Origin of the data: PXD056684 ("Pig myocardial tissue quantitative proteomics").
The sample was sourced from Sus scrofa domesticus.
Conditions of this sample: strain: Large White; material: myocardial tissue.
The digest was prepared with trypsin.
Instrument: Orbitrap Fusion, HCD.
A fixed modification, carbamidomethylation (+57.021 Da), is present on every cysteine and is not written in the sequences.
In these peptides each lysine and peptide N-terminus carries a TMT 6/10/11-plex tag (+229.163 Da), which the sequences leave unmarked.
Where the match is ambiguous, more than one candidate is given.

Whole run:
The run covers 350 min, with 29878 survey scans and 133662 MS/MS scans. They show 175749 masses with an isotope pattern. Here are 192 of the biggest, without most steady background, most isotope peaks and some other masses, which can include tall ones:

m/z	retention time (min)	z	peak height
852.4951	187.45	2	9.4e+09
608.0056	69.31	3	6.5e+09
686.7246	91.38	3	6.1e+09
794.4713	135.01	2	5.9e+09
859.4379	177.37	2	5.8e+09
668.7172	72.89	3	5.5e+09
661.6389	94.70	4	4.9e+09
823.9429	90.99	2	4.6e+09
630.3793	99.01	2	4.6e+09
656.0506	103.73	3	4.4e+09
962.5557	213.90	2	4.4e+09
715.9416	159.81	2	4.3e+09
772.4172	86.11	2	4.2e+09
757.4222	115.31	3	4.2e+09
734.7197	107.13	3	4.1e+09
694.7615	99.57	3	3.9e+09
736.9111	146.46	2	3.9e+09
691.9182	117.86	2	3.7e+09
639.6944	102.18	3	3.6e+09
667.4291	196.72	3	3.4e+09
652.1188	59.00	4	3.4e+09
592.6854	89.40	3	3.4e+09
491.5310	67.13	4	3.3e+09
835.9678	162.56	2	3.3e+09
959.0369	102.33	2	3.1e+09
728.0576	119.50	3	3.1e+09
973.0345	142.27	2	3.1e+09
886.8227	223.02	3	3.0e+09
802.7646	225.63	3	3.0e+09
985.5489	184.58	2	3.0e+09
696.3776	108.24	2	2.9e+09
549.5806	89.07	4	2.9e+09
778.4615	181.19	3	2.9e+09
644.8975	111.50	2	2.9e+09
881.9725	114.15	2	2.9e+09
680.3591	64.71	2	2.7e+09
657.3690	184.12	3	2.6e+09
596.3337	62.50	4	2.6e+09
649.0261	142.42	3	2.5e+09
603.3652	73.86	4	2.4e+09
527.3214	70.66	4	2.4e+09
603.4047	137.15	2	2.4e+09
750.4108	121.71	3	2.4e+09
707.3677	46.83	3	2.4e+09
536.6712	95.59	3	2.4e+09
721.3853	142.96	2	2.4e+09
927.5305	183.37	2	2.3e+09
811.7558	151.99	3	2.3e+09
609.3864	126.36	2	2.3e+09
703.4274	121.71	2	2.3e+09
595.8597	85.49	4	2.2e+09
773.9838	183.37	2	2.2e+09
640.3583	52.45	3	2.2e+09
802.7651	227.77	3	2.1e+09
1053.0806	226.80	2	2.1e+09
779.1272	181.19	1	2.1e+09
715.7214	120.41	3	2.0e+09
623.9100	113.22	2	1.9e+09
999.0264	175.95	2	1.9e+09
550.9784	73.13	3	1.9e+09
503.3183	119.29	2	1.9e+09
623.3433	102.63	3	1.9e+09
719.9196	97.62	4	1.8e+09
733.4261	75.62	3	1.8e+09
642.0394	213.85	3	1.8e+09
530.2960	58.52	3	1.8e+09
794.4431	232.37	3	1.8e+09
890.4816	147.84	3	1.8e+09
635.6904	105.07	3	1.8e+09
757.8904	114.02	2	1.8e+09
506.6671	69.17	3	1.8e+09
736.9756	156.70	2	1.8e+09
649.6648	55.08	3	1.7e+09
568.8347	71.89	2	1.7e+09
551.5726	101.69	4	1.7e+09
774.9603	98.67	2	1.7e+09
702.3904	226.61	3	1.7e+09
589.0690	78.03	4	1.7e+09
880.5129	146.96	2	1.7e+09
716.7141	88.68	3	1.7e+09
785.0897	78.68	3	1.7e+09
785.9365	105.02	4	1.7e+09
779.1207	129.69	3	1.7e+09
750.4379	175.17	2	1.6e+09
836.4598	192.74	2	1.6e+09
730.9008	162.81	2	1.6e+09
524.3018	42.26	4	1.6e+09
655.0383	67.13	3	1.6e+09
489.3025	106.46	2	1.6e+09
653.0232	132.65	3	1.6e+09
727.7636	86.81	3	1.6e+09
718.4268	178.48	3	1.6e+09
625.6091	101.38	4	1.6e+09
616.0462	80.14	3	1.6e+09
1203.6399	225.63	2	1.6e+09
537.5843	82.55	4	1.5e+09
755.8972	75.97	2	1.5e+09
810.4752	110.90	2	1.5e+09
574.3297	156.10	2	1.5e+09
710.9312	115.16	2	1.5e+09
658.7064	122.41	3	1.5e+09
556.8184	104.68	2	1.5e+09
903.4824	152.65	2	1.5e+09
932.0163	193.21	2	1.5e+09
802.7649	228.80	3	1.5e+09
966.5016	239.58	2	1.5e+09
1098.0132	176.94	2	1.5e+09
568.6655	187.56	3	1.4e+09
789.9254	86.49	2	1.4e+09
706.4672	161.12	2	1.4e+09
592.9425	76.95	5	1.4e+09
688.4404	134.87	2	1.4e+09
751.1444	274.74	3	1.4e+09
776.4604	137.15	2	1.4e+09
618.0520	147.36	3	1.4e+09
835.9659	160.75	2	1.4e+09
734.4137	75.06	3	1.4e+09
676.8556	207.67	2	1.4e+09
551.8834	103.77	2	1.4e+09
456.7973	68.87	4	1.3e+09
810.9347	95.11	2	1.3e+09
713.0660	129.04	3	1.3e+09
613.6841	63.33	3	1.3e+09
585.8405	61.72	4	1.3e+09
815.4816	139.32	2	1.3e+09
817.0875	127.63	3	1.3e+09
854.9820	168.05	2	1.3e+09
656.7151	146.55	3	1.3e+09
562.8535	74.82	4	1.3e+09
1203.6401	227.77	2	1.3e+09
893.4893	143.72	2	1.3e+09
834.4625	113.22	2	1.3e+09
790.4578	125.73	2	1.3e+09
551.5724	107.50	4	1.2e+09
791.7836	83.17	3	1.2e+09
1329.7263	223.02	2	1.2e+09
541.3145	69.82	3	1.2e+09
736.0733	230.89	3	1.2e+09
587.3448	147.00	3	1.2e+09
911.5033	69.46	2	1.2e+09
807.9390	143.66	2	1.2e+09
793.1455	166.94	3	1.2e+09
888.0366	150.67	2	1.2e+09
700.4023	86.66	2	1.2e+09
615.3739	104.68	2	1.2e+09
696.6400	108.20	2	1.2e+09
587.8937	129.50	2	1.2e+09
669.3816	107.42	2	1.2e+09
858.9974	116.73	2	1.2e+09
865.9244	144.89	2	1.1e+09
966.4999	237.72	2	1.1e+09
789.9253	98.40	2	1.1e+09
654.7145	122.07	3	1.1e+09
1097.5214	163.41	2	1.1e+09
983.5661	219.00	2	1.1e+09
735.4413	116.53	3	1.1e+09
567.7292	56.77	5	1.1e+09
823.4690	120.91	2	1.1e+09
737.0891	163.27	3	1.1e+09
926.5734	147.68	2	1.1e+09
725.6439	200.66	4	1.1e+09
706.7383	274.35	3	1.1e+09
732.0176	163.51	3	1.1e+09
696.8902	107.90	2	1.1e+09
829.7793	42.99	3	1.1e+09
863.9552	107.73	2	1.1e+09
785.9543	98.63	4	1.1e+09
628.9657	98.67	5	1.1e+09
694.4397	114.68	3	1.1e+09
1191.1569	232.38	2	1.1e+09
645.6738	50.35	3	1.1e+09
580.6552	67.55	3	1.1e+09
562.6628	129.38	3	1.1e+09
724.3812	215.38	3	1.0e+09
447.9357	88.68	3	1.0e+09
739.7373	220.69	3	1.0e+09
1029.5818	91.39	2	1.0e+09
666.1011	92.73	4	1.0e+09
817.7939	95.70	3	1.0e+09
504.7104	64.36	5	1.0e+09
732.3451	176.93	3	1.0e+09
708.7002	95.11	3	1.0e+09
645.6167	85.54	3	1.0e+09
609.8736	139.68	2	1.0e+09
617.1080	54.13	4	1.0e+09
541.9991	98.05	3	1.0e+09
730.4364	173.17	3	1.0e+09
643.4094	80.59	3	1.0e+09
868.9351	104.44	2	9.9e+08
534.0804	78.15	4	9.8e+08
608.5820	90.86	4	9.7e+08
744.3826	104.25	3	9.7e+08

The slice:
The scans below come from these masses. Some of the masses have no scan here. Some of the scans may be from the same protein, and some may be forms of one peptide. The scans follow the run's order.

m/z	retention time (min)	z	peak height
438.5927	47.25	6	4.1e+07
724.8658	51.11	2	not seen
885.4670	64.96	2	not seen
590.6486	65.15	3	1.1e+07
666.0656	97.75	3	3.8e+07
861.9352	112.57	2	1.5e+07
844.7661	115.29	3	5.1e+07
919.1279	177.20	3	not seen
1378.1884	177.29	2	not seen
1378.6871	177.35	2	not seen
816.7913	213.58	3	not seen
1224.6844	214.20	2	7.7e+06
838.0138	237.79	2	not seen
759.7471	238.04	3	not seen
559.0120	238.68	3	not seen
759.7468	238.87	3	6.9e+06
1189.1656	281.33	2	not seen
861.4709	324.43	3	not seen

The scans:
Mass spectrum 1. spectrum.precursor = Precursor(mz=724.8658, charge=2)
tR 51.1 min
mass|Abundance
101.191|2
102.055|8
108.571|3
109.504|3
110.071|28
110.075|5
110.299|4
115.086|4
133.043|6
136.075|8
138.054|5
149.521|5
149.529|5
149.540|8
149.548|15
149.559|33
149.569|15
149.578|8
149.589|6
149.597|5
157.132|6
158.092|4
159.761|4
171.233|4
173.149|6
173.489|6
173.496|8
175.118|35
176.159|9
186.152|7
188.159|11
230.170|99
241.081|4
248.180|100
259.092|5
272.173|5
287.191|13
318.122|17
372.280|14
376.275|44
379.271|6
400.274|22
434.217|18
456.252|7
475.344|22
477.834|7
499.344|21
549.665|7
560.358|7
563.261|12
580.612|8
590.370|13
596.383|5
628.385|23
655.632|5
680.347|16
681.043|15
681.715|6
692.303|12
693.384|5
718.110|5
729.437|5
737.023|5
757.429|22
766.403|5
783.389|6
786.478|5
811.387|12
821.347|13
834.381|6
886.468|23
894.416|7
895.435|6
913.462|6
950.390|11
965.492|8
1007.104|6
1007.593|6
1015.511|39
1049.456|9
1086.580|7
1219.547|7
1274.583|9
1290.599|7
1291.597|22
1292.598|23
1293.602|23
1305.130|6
Top hit: GLVEEEEVCR - 0.99
From: IF rod domain-containing protein (A0A8D1IC22)
Fragment ions: {"230.170": "whole tag", "1015.511": "b7", "175.118": "y1", "628.385": "b4", "886.468": "b6", "757.429": "b5", "400.274": "b2", "499.344": "b3", "434.217": "y3", "318.122": "y2-NH3", "372.280": "a2", "287.191": "b1", "821.347": "y6", "563.261": "y4", "692.303": "y5", "950.390": "y7", "1049.456": "y8", "102.055": "immonium E", "133.043": "immonium C(cam)", "729.437": "a5", "158.092": "y1-NH3"}

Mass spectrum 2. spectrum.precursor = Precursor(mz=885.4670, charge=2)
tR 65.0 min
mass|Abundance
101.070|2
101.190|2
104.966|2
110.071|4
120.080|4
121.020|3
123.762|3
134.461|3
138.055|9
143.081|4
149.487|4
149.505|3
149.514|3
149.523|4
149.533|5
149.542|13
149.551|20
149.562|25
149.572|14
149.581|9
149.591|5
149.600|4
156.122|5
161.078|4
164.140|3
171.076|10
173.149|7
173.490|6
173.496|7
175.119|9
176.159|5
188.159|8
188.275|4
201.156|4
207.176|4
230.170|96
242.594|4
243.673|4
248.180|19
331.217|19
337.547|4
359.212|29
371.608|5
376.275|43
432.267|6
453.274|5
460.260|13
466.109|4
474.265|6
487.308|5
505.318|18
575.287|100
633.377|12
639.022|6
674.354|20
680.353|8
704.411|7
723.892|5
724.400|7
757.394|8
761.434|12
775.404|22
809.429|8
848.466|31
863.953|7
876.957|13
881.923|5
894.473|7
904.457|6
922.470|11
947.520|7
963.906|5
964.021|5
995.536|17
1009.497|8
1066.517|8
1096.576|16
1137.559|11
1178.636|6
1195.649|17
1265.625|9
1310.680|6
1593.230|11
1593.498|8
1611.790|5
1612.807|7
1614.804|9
Top hit: ETDVTFSGAQEK - 0.99
From: IF rod domain-containing protein (A0A8D1IC22)
Fragment ions: {"575.287": "b3", "230.170": "whole tag", "376.275": "y1", "848.466": "y6", "359.212": "b1", "775.404": "b5", "674.354": "b4", "331.217": "a1", "505.318": "y2", "1195.649": "y9", "995.536": "y7", "1096.576": "y8", "460.260": "b2", "876.957": "parent-NH3²⁺", "761.434": "y5", "633.377": "y3", "922.470": "b6", "1137.559": "b9", "1265.625": "b10", "1009.497": "b7", "1066.517": "b8", "757.394": "b5-H2O", "894.473": "a6", "704.411": "y4", "432.267": "a2", "1310.680": "y10", "904.457": "b6-H2O", "487.308": "y2-H2O", "120.080": "immonium F", "101.070": "immonium Q"}

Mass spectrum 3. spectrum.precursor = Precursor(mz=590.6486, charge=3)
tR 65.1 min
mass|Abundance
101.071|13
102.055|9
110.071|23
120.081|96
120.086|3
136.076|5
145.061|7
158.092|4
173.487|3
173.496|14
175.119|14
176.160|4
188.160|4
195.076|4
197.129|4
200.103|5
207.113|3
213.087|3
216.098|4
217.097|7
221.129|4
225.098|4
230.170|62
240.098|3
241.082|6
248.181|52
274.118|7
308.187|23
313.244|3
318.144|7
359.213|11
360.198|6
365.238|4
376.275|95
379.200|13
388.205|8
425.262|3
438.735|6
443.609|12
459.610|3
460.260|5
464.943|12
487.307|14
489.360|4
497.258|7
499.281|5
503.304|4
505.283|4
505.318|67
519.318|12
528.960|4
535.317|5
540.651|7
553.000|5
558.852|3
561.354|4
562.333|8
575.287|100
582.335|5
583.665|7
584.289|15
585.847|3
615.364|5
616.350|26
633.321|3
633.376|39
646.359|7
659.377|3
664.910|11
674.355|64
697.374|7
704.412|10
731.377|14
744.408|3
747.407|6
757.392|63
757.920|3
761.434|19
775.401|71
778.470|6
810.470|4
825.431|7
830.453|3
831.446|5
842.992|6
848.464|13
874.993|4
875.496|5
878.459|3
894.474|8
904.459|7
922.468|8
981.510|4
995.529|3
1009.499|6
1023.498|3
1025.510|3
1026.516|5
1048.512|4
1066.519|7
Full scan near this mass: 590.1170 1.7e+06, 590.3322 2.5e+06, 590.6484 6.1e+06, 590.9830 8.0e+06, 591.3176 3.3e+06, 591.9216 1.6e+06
The same neutral mass as scan 2, at another charge and at about the same time. The peaks in common include scan 2's b8, y1, y2, y3, y4, y5, y6 and y7.
Top hit: ETDVTFSGAQEK - 0.99
From: IF rod domain-containing protein (A0A8D1IC22)
Fragment ions: {"575.287": "b3", "120.081": "immonium F", "376.275": "y1", "775.401": "b5", "505.318": "y2", "674.355": "b4", "757.392": "b5-H2O", "230.170": "whole tag", "633.376": "y3", "616.350": "y3-NH3", "308.187": "y3-H2O²⁺", "761.434": "y5", "487.307": "y2-H2O", "101.071": "immonium Q", "848.464": "y6", "359.213": "b1", "704.412": "y4", "102.055": "immonium E", "922.468": "b6", "894.474": "a6", "145.061": "internal SG", "1066.519": "b8", "904.459": "b6-H2O", "646.359": "a4", "747.407": "a5", "1009.499": "b7", "460.260": "b2", "615.364": "y3-H2O", "831.446": "y6-NH3", "200.103": "internal AQ", "216.098": "internal SGA", "981.510": "a7", "1048.512": "b8-H2O", "744.408": "y5-NH3", "830.453": "y6-H2O", "995.529": "y7"}
Looks chimeric with: KKM[Oxidation]EGDLNEMEIQLSHANR/5 at m/z 590.12, with y1 175.119, y3 360.198, y4 497.258, y5 584.289, y6 697.374, y7 825.431

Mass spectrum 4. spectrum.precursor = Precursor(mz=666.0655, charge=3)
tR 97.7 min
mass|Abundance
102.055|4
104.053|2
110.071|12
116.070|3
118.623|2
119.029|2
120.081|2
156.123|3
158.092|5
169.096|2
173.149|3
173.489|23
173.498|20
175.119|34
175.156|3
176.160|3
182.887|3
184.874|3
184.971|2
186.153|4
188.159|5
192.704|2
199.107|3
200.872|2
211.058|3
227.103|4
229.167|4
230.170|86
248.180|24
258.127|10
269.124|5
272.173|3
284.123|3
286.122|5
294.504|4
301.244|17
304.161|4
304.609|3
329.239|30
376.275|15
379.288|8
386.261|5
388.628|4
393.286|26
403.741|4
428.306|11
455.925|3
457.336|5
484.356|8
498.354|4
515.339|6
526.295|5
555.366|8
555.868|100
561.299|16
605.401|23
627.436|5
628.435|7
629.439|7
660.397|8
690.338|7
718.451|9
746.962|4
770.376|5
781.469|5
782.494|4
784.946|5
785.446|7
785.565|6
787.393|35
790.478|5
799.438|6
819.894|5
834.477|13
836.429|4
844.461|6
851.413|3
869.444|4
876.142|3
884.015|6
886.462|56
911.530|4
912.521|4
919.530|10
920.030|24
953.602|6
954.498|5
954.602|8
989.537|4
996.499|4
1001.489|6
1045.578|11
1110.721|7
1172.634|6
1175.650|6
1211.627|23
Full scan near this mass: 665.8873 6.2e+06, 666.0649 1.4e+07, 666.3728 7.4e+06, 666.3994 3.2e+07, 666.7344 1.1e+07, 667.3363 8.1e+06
Top hit: VVKPLDVPEGSLER - 0.99
From: IF rod domain-containing protein (A0A8D1IC22)
Fragment ions: {"555.868": "b6²⁺", "230.170": "whole tag", "886.462": "y8", "787.393": "y7", "175.119": "y1", "329.239": "b1", "393.286": "b3²⁺", "1211.627": "y11", "605.401": "b7²⁺", "301.244": "a1", "561.299": "y5", "834.477": "y13²⁺", "428.306": "b2", "718.451": "b9²⁺", "660.397": "parent-NH3³⁺", "785.446": "y12²⁺ isotope", "1110.721": "b6", "690.338": "y6", "1001.489": "y9", "785.565": "b3", "158.092": "y1-NH3", "784.946": "y12²⁺", "781.469": "b11-H2O²⁺", "790.478": "b11²⁺", "457.336": "internal VK", "498.354": "b5²⁺", "746.962": "b10²⁺", "102.055": "immonium E", "227.103": "internal PE", "304.161": "y2", "284.123": "internal PEG", "199.107": "internal PE-CO"}

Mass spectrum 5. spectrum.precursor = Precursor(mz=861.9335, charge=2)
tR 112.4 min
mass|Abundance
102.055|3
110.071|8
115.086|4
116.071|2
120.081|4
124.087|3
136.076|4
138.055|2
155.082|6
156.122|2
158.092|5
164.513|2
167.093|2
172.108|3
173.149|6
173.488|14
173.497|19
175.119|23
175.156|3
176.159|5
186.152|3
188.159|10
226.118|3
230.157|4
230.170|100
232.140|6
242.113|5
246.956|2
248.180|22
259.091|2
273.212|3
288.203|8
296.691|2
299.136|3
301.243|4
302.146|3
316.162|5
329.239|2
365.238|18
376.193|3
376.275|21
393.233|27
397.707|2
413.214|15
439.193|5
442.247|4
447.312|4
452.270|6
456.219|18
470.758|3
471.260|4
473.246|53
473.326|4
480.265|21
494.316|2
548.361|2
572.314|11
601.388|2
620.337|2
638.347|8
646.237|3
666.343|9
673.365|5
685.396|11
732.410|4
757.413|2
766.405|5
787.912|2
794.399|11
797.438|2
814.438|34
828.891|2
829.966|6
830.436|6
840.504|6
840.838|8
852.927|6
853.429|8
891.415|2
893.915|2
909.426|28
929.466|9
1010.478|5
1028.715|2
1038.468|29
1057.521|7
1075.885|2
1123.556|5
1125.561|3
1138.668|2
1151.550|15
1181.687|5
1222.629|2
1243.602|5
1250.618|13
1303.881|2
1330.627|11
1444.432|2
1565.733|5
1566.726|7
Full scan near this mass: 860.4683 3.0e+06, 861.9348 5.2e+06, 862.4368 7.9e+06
Top hit: YSWQDEIVPGSGR - 0.99
From: IF rod domain-containing protein (A0A8D1IC22)
Fragment ions: {"230.170": "whole tag", "473.246": "y5", "814.438": "y8", "1038.468": "b6", "909.426": "b5", "393.233": "b1", "175.119": "y1", "480.265": "b2", "456.219": "y5-NH3", "365.238": "a1", "1151.550": "b7", "1250.618": "b8", "1330.627": "y12", "572.314": "y6", "794.399": "b4", "685.396": "y7", "929.466": "y9", "666.343": "b3", "853.429": "parent-H2O²⁺ isotope", "638.347": "a3", "1057.521": "y10", "155.082": "internal PG", "852.927": "parent-H2O²⁺", "232.140": "y2", "452.270": "a2", "1123.556": "a7", "242.113": "internal PGS", "1010.478": "a6", "158.092": "y1-NH3", "1243.602": "y11", "766.405": "a4", "136.076": "immonium Y", "376.193": "y4", "302.146": "y3-NH3", "102.055": "immonium E", "299.136": "internal PGSG", "1222.629": "a8", "891.415": "b5-H2O"}

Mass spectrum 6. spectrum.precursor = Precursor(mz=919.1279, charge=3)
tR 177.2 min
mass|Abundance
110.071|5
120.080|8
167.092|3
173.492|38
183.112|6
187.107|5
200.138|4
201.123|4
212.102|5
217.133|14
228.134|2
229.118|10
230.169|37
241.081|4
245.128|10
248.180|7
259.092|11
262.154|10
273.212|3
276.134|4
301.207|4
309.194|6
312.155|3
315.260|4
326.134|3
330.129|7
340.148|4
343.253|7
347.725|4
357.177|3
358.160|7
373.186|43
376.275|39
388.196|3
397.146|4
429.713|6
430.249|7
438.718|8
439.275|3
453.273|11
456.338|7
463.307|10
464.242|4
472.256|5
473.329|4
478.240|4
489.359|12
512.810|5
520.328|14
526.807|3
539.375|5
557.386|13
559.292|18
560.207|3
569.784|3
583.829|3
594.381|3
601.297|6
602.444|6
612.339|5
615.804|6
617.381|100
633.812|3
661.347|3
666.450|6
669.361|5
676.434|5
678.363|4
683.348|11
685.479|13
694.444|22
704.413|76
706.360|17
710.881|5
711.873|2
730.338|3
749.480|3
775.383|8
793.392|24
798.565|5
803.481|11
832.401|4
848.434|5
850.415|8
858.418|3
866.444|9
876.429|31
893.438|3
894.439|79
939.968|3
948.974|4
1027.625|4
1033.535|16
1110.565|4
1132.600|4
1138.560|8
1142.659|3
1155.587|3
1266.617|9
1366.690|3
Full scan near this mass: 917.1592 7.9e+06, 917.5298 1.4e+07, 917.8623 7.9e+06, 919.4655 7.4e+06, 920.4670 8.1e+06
Top hit: AEEFSTPFQVEEVDDVSPGSK - 0.99
From: IF rod domain-containing protein (A0A8D1IC22)
Fragment ions: {"617.381": "y4", "894.439": "b6", "704.413": "y5", "373.186": "internal PFQ", "376.275": "y1", "230.169": "whole tag", "876.429": "b6-H2O", "793.392": "b5", "559.292": "b3", "706.360": "b4", "1033.535": "y8", "217.133": "internal PF-CO", "520.328": "y3", "259.092": "internal EE", "803.481": "y6", "245.128": "internal PF", "463.307": "y2", "229.118": "internal VE", "866.444": "a6", "1266.617": "b9", "1138.560": "b8", "775.383": "b5-H2O", "120.080": "immonium F", "358.160": "internal VEE", "430.249": "b2", "330.129": "internal VDD", "309.194": "y4²⁺", "601.297": "internal PFQVE", "187.107": "internal VS", "472.256": "internal PFQV", "340.148": "internal VEE-H2O", "1132.600": "y9", "241.081": "internal EE-H2O", "301.207": "b1", "201.123": "internal VE-CO", "1110.565": "a8", "276.134": "internal FQ", "678.363": "a4", "200.138": "internal QV-CO", "730.338": "internal PFQVEE", "273.212": "a1", "357.177": "internal QVE", "228.134": "internal QV"}
Looks chimeric with: IITHPNFNGNTLDNDIM[Oxidation]LIK/3 at m/z 919.84, with b2 456.338, y2 489.359, b3 557.386, y3 602.444, b4 694.444, y4 749.480

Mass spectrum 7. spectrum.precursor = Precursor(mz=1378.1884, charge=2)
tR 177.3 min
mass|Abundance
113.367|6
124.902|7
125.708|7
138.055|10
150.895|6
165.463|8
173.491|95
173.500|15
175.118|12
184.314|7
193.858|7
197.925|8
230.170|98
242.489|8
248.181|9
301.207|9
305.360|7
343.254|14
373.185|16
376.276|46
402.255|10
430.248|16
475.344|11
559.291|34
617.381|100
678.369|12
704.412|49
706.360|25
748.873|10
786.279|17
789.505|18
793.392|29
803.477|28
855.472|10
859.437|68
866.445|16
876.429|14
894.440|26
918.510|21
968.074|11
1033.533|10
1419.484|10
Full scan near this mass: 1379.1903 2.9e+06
Same neutral mass as scan 6, in a different charge state and at about the same time. The peaks in common include that scan's b4, b5, b6, y1, y4, y5, y6 and y8.
Top hit: AEEFSTPFQVEEVDDVSPGSK - 0.99
From: IF rod domain-containing protein (A0A8D1IC22)
Fragment ions: {"617.381": "y4", "230.170": "whole tag", "704.412": "y5", "376.276": "y1", "559.291": "b3", "793.392": "b5", "803.477": "y6", "894.440": "b6", "706.360": "b4", "918.510": "y7", "430.248": "b2", "866.445": "a6", "373.185": "internal PFQ", "876.429": "b6-H2O", "678.369": "a4", "1033.533": "y8", "402.255": "a2", "301.207": "b1"}

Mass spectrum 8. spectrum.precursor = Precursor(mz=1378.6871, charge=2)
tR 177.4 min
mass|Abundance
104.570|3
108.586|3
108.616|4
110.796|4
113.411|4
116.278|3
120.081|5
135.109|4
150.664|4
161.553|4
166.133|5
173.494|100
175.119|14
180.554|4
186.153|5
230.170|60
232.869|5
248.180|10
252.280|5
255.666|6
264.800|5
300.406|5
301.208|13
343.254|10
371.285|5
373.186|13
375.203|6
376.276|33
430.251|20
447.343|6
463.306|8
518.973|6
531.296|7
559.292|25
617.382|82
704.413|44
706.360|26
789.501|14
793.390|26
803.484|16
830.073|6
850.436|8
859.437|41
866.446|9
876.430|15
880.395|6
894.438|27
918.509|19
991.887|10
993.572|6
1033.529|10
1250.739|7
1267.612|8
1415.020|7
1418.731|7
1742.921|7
Top hit: AEEFSTPFQVEEVDDVSPGSK at M+1 - 0.90; or AEEFSTPFQ[Deamidated]VEEVDDVSPGSK - 0.05
From: IF rod domain-containing protein (A0A8D1IC22)
Fragment ions (first sequence): {"617.382": "y4", "230.170": "whole tag", "704.413": "y5", "376.276": "y1", "894.438": "b6", "793.390": "b5", "706.360": "b4", "559.292": "b3", "430.251": "b2", "918.509": "y7", "803.484": "y6", "876.430": "b6-H2O", "373.186": "internal PFQ", "301.208": "b1", "1033.529": "y8", "866.446": "a6", "463.306": "y2", "531.296": "a3", "375.203": "internal FQV", "120.081": "immonium F"}

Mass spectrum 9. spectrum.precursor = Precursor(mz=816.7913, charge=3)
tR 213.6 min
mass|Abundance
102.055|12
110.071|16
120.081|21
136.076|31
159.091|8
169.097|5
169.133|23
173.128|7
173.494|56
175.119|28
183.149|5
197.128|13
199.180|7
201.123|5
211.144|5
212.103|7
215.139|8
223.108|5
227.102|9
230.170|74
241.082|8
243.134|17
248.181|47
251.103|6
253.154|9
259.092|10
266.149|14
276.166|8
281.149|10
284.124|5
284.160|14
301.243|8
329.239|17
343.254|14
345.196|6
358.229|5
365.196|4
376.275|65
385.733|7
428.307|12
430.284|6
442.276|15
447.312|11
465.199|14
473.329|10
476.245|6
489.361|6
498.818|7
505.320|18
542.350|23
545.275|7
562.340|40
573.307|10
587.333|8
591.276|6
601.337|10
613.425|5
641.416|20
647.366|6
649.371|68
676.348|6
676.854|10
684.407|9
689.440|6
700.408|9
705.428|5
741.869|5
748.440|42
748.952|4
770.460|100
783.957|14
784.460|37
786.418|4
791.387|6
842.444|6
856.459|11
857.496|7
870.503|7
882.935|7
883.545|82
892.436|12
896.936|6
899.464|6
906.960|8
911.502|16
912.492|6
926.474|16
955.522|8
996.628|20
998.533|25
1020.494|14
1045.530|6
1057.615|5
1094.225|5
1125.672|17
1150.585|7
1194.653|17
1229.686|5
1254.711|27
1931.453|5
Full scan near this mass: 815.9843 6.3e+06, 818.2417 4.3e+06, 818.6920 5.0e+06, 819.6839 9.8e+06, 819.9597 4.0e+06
Top hit: VVNVEIIEEPVSYVSGEK - 0.99
From: IF rod domain-containing protein (A0A8D1IC22)
Fragment ions: {"770.460": "b5", "883.545": "b6", "230.170": "whole tag", "649.371": "y4", "376.275": "y1", "748.440": "y5", "562.340": "y3", "136.076": "immonium Y", "1254.711": "b9", "998.533": "y7", "542.350": "b3", "169.133": "internal PV-CO", "641.416": "b4", "996.628": "b7", "505.320": "y2", "1194.653": "y9", "1125.672": "b8", "329.239": "b1", "243.134": "internal EI", "911.502": "y6", "266.149": "internal PVS-H2O", "284.160": "internal PVS", "197.128": "internal PV", "102.055": "immonium E", "428.307": "b2", "259.092": "internal EE", "227.102": "internal EP", "215.139": "internal EI-CO", "301.243": "a1", "241.082": "internal EE-H2O", "251.103": "internal SY", "223.108": "internal SY-CO", "613.425": "a4"}

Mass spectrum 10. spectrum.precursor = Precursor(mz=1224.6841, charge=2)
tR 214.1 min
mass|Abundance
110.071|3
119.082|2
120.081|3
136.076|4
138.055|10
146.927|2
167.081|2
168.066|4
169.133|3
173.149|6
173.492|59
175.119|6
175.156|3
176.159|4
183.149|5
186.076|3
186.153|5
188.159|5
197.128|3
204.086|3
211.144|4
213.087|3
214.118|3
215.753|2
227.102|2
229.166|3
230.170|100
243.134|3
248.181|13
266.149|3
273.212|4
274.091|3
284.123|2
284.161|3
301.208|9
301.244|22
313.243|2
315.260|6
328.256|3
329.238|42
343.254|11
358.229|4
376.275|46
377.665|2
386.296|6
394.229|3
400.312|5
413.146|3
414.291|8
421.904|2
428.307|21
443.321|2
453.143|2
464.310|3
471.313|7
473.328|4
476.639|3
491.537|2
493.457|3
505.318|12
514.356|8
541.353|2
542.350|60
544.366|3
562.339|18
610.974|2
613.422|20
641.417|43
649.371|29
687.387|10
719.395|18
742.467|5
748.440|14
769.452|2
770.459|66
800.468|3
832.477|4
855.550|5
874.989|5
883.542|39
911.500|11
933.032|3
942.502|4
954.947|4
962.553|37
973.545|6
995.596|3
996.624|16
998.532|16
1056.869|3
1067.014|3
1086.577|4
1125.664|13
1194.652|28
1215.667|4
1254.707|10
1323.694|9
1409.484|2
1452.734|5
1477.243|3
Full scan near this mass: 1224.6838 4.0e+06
Same neutral mass as scan 9, at another charge. Shared peaks include scan 9's y1, y2, y3, y4, y5, y6, y7 and y9.
Top hit: VVNVEIIEEPVSYVSGEK - 0.99
From: IF rod domain-containing protein (A0A8D1IC22)
Fragment ions: {"230.170": "whole tag", "770.459": "b5", "542.350": "b3", "376.275": "y1", "641.417": "b4", "329.238": "b1", "883.542": "b6", "649.371": "y4", "1194.652": "y9", "301.244": "a1", "428.307": "b2", "613.422": "a4", "562.339": "y3", "998.532": "y7", "996.624": "b7", "748.440": "y5", "1125.664": "b8", "505.318": "y2", "911.500": "y6", "1254.707": "b9", "1323.694": "y10", "514.356": "a3", "400.312": "a2", "742.467": "a5", "855.550": "a6", "1452.734": "y11", "136.076": "immonium Y", "1215.667": "parent-H2O²⁺", "243.134": "internal EI", "284.161": "internal PVS", "214.118": "internal VN", "266.149": "internal PVS-H2O", "169.133": "internal PV-CO", "197.128": "internal PV", "227.102": "internal EP"}

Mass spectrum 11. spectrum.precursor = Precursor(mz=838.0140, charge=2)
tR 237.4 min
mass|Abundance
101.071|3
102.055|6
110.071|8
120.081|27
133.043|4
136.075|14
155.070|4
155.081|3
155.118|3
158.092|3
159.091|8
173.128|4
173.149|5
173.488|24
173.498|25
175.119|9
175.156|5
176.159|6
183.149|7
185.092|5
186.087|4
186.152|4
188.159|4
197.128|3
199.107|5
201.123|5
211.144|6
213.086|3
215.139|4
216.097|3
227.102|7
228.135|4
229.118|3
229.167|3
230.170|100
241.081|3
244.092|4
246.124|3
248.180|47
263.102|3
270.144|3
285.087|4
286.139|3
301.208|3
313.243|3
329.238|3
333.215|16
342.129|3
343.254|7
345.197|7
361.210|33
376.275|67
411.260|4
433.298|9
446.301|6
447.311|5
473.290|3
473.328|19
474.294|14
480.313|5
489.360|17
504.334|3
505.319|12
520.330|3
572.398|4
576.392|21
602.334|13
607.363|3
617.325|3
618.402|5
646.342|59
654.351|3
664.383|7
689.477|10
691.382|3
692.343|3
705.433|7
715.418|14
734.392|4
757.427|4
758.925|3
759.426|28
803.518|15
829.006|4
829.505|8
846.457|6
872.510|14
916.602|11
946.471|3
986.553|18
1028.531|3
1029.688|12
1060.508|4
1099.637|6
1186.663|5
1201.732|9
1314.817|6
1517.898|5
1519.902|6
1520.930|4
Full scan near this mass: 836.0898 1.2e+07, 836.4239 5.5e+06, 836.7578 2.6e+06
Top hit: MIGDIINLSLK - 0.99
From: IF rod domain-containing protein (A0A8D1IC22)
Fragment ions: {"230.170": "whole tag", "376.275": "y1", "646.342": "b4", "361.210": "b1", "759.426": "b5", "576.392": "y3", "986.553": "b7", "489.360": "y2", "333.215": "a1", "803.518": "y5", "474.294": "b2", "872.510": "b6", "1029.688": "y7", "916.602": "y6", "689.477": "y4", "1201.732": "y9", "829.505": "parent-NH3²⁺", "1314.817": "y10", "1099.637": "b8", "446.301": "a2", "1186.663": "b9", "829.006": "parent-H2O²⁺", "286.139": "internal IGD"}

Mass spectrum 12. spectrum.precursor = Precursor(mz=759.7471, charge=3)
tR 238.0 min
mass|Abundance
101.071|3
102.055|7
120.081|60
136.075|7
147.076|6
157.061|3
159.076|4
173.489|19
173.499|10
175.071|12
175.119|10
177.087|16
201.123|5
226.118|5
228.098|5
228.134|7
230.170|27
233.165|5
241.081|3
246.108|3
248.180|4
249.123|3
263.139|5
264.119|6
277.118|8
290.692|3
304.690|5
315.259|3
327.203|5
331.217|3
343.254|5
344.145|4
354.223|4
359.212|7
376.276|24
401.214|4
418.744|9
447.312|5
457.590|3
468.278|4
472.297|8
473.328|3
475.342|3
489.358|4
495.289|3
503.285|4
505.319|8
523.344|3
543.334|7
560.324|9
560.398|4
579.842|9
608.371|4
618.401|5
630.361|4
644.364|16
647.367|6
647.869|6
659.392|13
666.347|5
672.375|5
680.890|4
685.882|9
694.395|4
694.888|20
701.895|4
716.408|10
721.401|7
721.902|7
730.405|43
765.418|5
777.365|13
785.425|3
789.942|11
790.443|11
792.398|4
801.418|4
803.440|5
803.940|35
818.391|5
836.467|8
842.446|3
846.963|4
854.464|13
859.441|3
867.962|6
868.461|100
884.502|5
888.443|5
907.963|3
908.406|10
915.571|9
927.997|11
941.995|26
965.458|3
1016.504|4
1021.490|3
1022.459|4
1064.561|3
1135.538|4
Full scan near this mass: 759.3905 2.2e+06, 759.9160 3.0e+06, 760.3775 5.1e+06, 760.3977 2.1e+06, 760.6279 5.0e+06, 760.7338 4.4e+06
Top hit: HQLVEVIEQLEESLPER - 0.90
From: IF rod domain-containing protein (A0A8D1IC22)
Fragment ions: {"230.170": "whole tag", "644.364": "b9-H2O²⁺", "175.119": "y1", "418.744": "b5²⁺", "102.055": "immonium E", "304.690": "b3²⁺", "608.371": "b3", "401.214": "y3", "468.278": "b6²⁺", "354.223": "b4²⁺", "495.289": "b2", "101.071": "immonium Q"}

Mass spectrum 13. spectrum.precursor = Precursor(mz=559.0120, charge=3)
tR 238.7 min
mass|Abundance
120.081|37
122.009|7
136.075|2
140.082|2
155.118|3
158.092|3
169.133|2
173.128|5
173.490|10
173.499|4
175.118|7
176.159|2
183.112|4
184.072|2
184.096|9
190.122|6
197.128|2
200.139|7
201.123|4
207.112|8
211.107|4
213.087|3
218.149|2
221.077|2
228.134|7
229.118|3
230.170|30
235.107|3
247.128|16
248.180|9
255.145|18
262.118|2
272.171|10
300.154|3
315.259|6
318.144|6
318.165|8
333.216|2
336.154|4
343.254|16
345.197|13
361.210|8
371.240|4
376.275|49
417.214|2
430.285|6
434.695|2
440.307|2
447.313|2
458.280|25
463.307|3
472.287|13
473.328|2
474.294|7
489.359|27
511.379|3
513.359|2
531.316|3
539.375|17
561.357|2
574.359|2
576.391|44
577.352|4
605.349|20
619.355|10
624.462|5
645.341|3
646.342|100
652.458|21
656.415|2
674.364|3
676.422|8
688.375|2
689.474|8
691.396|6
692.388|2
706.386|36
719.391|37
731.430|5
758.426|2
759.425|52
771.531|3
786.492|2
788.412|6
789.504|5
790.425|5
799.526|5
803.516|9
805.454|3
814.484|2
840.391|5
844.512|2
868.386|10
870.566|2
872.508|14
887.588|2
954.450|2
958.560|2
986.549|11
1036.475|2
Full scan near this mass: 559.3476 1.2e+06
The same neutral mass as scan 11, in a different charge state. Recurring here: that scan's b5, b6, b7, y1, y2, y3, y4 and y5.
Top hit: MIGDIINLSLK - 0.99
From: IF rod domain-containing protein (A0A8D1IC22)
Fragment ions: {"646.342": "b4", "759.425": "b5", "376.275": "y1", "576.391": "y3", "230.170": "whole tag", "489.359": "y2", "872.508": "b6", "986.549": "b7", "803.516": "y5", "689.474": "y4", "361.210": "b1", "474.294": "b2", "731.430": "a5", "531.316": "b3", "786.492": "y5-NH3", "333.216": "a1", "844.512": "a6", "958.560": "a7"}

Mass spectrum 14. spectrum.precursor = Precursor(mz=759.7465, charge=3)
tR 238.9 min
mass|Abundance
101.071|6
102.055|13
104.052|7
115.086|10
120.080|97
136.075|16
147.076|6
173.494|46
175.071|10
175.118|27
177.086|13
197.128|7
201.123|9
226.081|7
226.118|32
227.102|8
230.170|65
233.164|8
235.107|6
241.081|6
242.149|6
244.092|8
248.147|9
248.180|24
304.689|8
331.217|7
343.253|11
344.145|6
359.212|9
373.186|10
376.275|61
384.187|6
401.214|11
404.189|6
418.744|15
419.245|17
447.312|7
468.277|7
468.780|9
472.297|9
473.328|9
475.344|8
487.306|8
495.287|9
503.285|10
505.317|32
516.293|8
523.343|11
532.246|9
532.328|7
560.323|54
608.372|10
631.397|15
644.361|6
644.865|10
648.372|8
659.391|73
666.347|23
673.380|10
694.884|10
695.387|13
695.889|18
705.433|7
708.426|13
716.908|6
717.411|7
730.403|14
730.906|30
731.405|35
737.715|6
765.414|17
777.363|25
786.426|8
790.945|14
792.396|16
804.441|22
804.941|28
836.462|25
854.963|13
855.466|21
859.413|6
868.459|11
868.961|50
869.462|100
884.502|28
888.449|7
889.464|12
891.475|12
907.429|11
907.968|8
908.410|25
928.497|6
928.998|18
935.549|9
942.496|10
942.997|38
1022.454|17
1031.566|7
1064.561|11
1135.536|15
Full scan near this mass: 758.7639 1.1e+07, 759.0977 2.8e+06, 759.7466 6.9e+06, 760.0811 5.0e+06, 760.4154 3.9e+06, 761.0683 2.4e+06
Same precursor as scan 12. Recurring here: scan 12's b2, b3, b3²⁺, b5²⁺, b6²⁺, y1 and y3.
Top hit: HQLVEVIEQLEESLPER - 0.90
From: IF rod domain-containing protein (A0A8D1IC22)
Fragment ions: {"230.170": "whole tag", "175.118": "y1", "418.744": "b5²⁺", "102.055": "immonium E", "401.214": "y3", "608.372": "b3", "644.865": "b9-H2O²⁺ isotope", "248.147": "b2²⁺", "935.549": "b6", "495.287": "b2", "304.689": "b3²⁺", "468.277": "b6²⁺", "644.361": "b9-H2O²⁺", "101.071": "immonium Q", "859.413": "y7", "384.187": "y3-NH3"}

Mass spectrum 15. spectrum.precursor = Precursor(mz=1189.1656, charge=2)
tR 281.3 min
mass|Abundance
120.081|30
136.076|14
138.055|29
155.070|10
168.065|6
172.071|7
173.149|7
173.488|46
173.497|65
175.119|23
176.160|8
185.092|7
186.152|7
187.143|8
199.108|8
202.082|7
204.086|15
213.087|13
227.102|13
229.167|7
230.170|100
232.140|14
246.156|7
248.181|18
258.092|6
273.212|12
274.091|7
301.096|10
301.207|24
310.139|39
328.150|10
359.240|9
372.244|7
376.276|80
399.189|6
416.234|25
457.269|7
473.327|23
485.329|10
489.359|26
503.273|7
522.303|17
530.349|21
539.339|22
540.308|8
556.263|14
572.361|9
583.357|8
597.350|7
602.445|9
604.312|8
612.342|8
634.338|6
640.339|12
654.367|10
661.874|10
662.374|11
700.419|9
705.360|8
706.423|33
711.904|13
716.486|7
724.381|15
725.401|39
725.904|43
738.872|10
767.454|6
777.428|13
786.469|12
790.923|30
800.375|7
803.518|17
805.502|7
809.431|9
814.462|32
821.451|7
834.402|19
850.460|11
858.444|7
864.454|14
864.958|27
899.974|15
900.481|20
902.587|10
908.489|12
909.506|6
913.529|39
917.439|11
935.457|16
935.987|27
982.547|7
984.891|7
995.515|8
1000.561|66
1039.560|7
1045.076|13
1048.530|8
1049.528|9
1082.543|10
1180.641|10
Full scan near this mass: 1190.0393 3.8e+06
Top hit: ADSTTETIAENIVSNILK - 0.99
From: IF rod domain-containing protein (A0A8D1IC22)
Fragment ions: {"230.170": "whole tag", "376.276": "y1", "489.359": "y2", "416.234": "b2", "301.207": "b1", "834.402": "b6", "803.518": "y5", "935.457": "b7", "273.212": "a1", "917.439": "b7-H2O", "902.587": "y6", "1180.641": "parent-NH3²⁺", "602.445": "y3", "1049.528": "b8 isotope", "705.360": "b5", "1048.530": "b8", "604.312": "b4", "716.486": "y4"}

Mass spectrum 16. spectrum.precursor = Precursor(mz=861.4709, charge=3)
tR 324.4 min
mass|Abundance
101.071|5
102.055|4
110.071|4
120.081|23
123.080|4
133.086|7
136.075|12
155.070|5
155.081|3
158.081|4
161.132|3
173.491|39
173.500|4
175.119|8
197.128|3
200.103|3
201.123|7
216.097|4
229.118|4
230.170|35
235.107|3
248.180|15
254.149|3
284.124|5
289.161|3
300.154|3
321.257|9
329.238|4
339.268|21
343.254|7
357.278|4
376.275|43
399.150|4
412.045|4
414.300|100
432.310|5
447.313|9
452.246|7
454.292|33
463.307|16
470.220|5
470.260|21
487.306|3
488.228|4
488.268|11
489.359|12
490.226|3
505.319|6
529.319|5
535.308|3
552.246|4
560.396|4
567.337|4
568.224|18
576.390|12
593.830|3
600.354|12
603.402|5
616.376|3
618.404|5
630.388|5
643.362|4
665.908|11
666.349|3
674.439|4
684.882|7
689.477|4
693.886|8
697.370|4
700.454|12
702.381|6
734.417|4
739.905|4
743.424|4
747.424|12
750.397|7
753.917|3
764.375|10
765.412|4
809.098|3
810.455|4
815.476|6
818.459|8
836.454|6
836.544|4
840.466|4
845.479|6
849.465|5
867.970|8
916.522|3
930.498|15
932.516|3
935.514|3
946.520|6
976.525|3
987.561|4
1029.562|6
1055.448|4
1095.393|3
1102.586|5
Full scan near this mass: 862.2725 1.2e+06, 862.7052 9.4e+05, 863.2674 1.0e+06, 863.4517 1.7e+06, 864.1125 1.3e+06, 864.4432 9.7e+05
Top hit: LTEEIDVSDETGLDFLLSK - 0.90
From: IF rod domain-containing protein (A0A8D1IC22)
Fragment ions: {"376.275": "y1", "230.170": "whole tag", "120.081": "immonium F", "463.307": "y2", "930.498": "b6", "576.390": "y3", "343.254": "b1", "1029.562": "b7", "815.476": "b5", "702.381": "b4", "836.544": "y5", "102.055": "immonium E", "689.477": "y4"}

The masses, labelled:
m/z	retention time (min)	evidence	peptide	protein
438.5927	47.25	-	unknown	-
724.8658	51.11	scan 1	GLVEEEEVCR	IF rod domain-containing protein (A0A8D1IC22)
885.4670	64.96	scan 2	ETDVTFSGAQEK	IF rod domain-containing protein (A0A8D1IC22)
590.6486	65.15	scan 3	ETDVTFSGAQEK	IF rod domain-containing protein (A0A8D1IC22)
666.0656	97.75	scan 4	VVKPLDVPEGSLER	IF rod domain-containing protein (A0A8D1IC22)
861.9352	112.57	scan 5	YSWQDEIVPGSGR	IF rod domain-containing protein (A0A8D1IC22)
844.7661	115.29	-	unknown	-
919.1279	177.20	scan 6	AEEFSTPFQVEEVDDVSPGSK	IF rod domain-containing protein (A0A8D1IC22)
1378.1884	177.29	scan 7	AEEFSTPFQVEEVDDVSPGSK	IF rod domain-containing protein (A0A8D1IC22)
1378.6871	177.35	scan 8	AEEFSTPFQVEEVDDVSPGSK at M+1	IF rod domain-containing protein (A0A8D1IC22)
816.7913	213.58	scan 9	VVNVEIIEEPVSYVSGEK	IF rod domain-containing protein (A0A8D1IC22)
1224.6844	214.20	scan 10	VVNVEIIEEPVSYVSGEK	IF rod domain-containing protein (A0A8D1IC22)
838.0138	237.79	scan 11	MIGDIINLSLK	IF rod domain-containing protein (A0A8D1IC22)
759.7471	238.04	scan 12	HQLVEVIEQLEESLPER	IF rod domain-containing protein (A0A8D1IC22)
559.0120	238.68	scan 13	MIGDIINLSLK	IF rod domain-containing protein (A0A8D1IC22)
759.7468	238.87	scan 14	HQLVEVIEQLEESLPER	IF rod domain-containing protein (A0A8D1IC22)
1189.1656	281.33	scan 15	ADSTTETIAENIVSNILK	IF rod domain-containing protein (A0A8D1IC22)
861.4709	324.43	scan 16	LTEEIDVSDETGLDFLLSK	IF rod domain-containing protein (A0A8D1IC22)

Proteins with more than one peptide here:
- Scans 1, 2, 3, 4, 5, 6, 7, 8, 9, 10, 11, 12, 13, 14, 15 and 16: 10 peptides of IF rod domain-containing protein (A0A8D1IC22). These scans cover residues 621-638, 682-700, 715-725, 733-793, 855-867, 879-892 and 938-954 of its 1561 residues.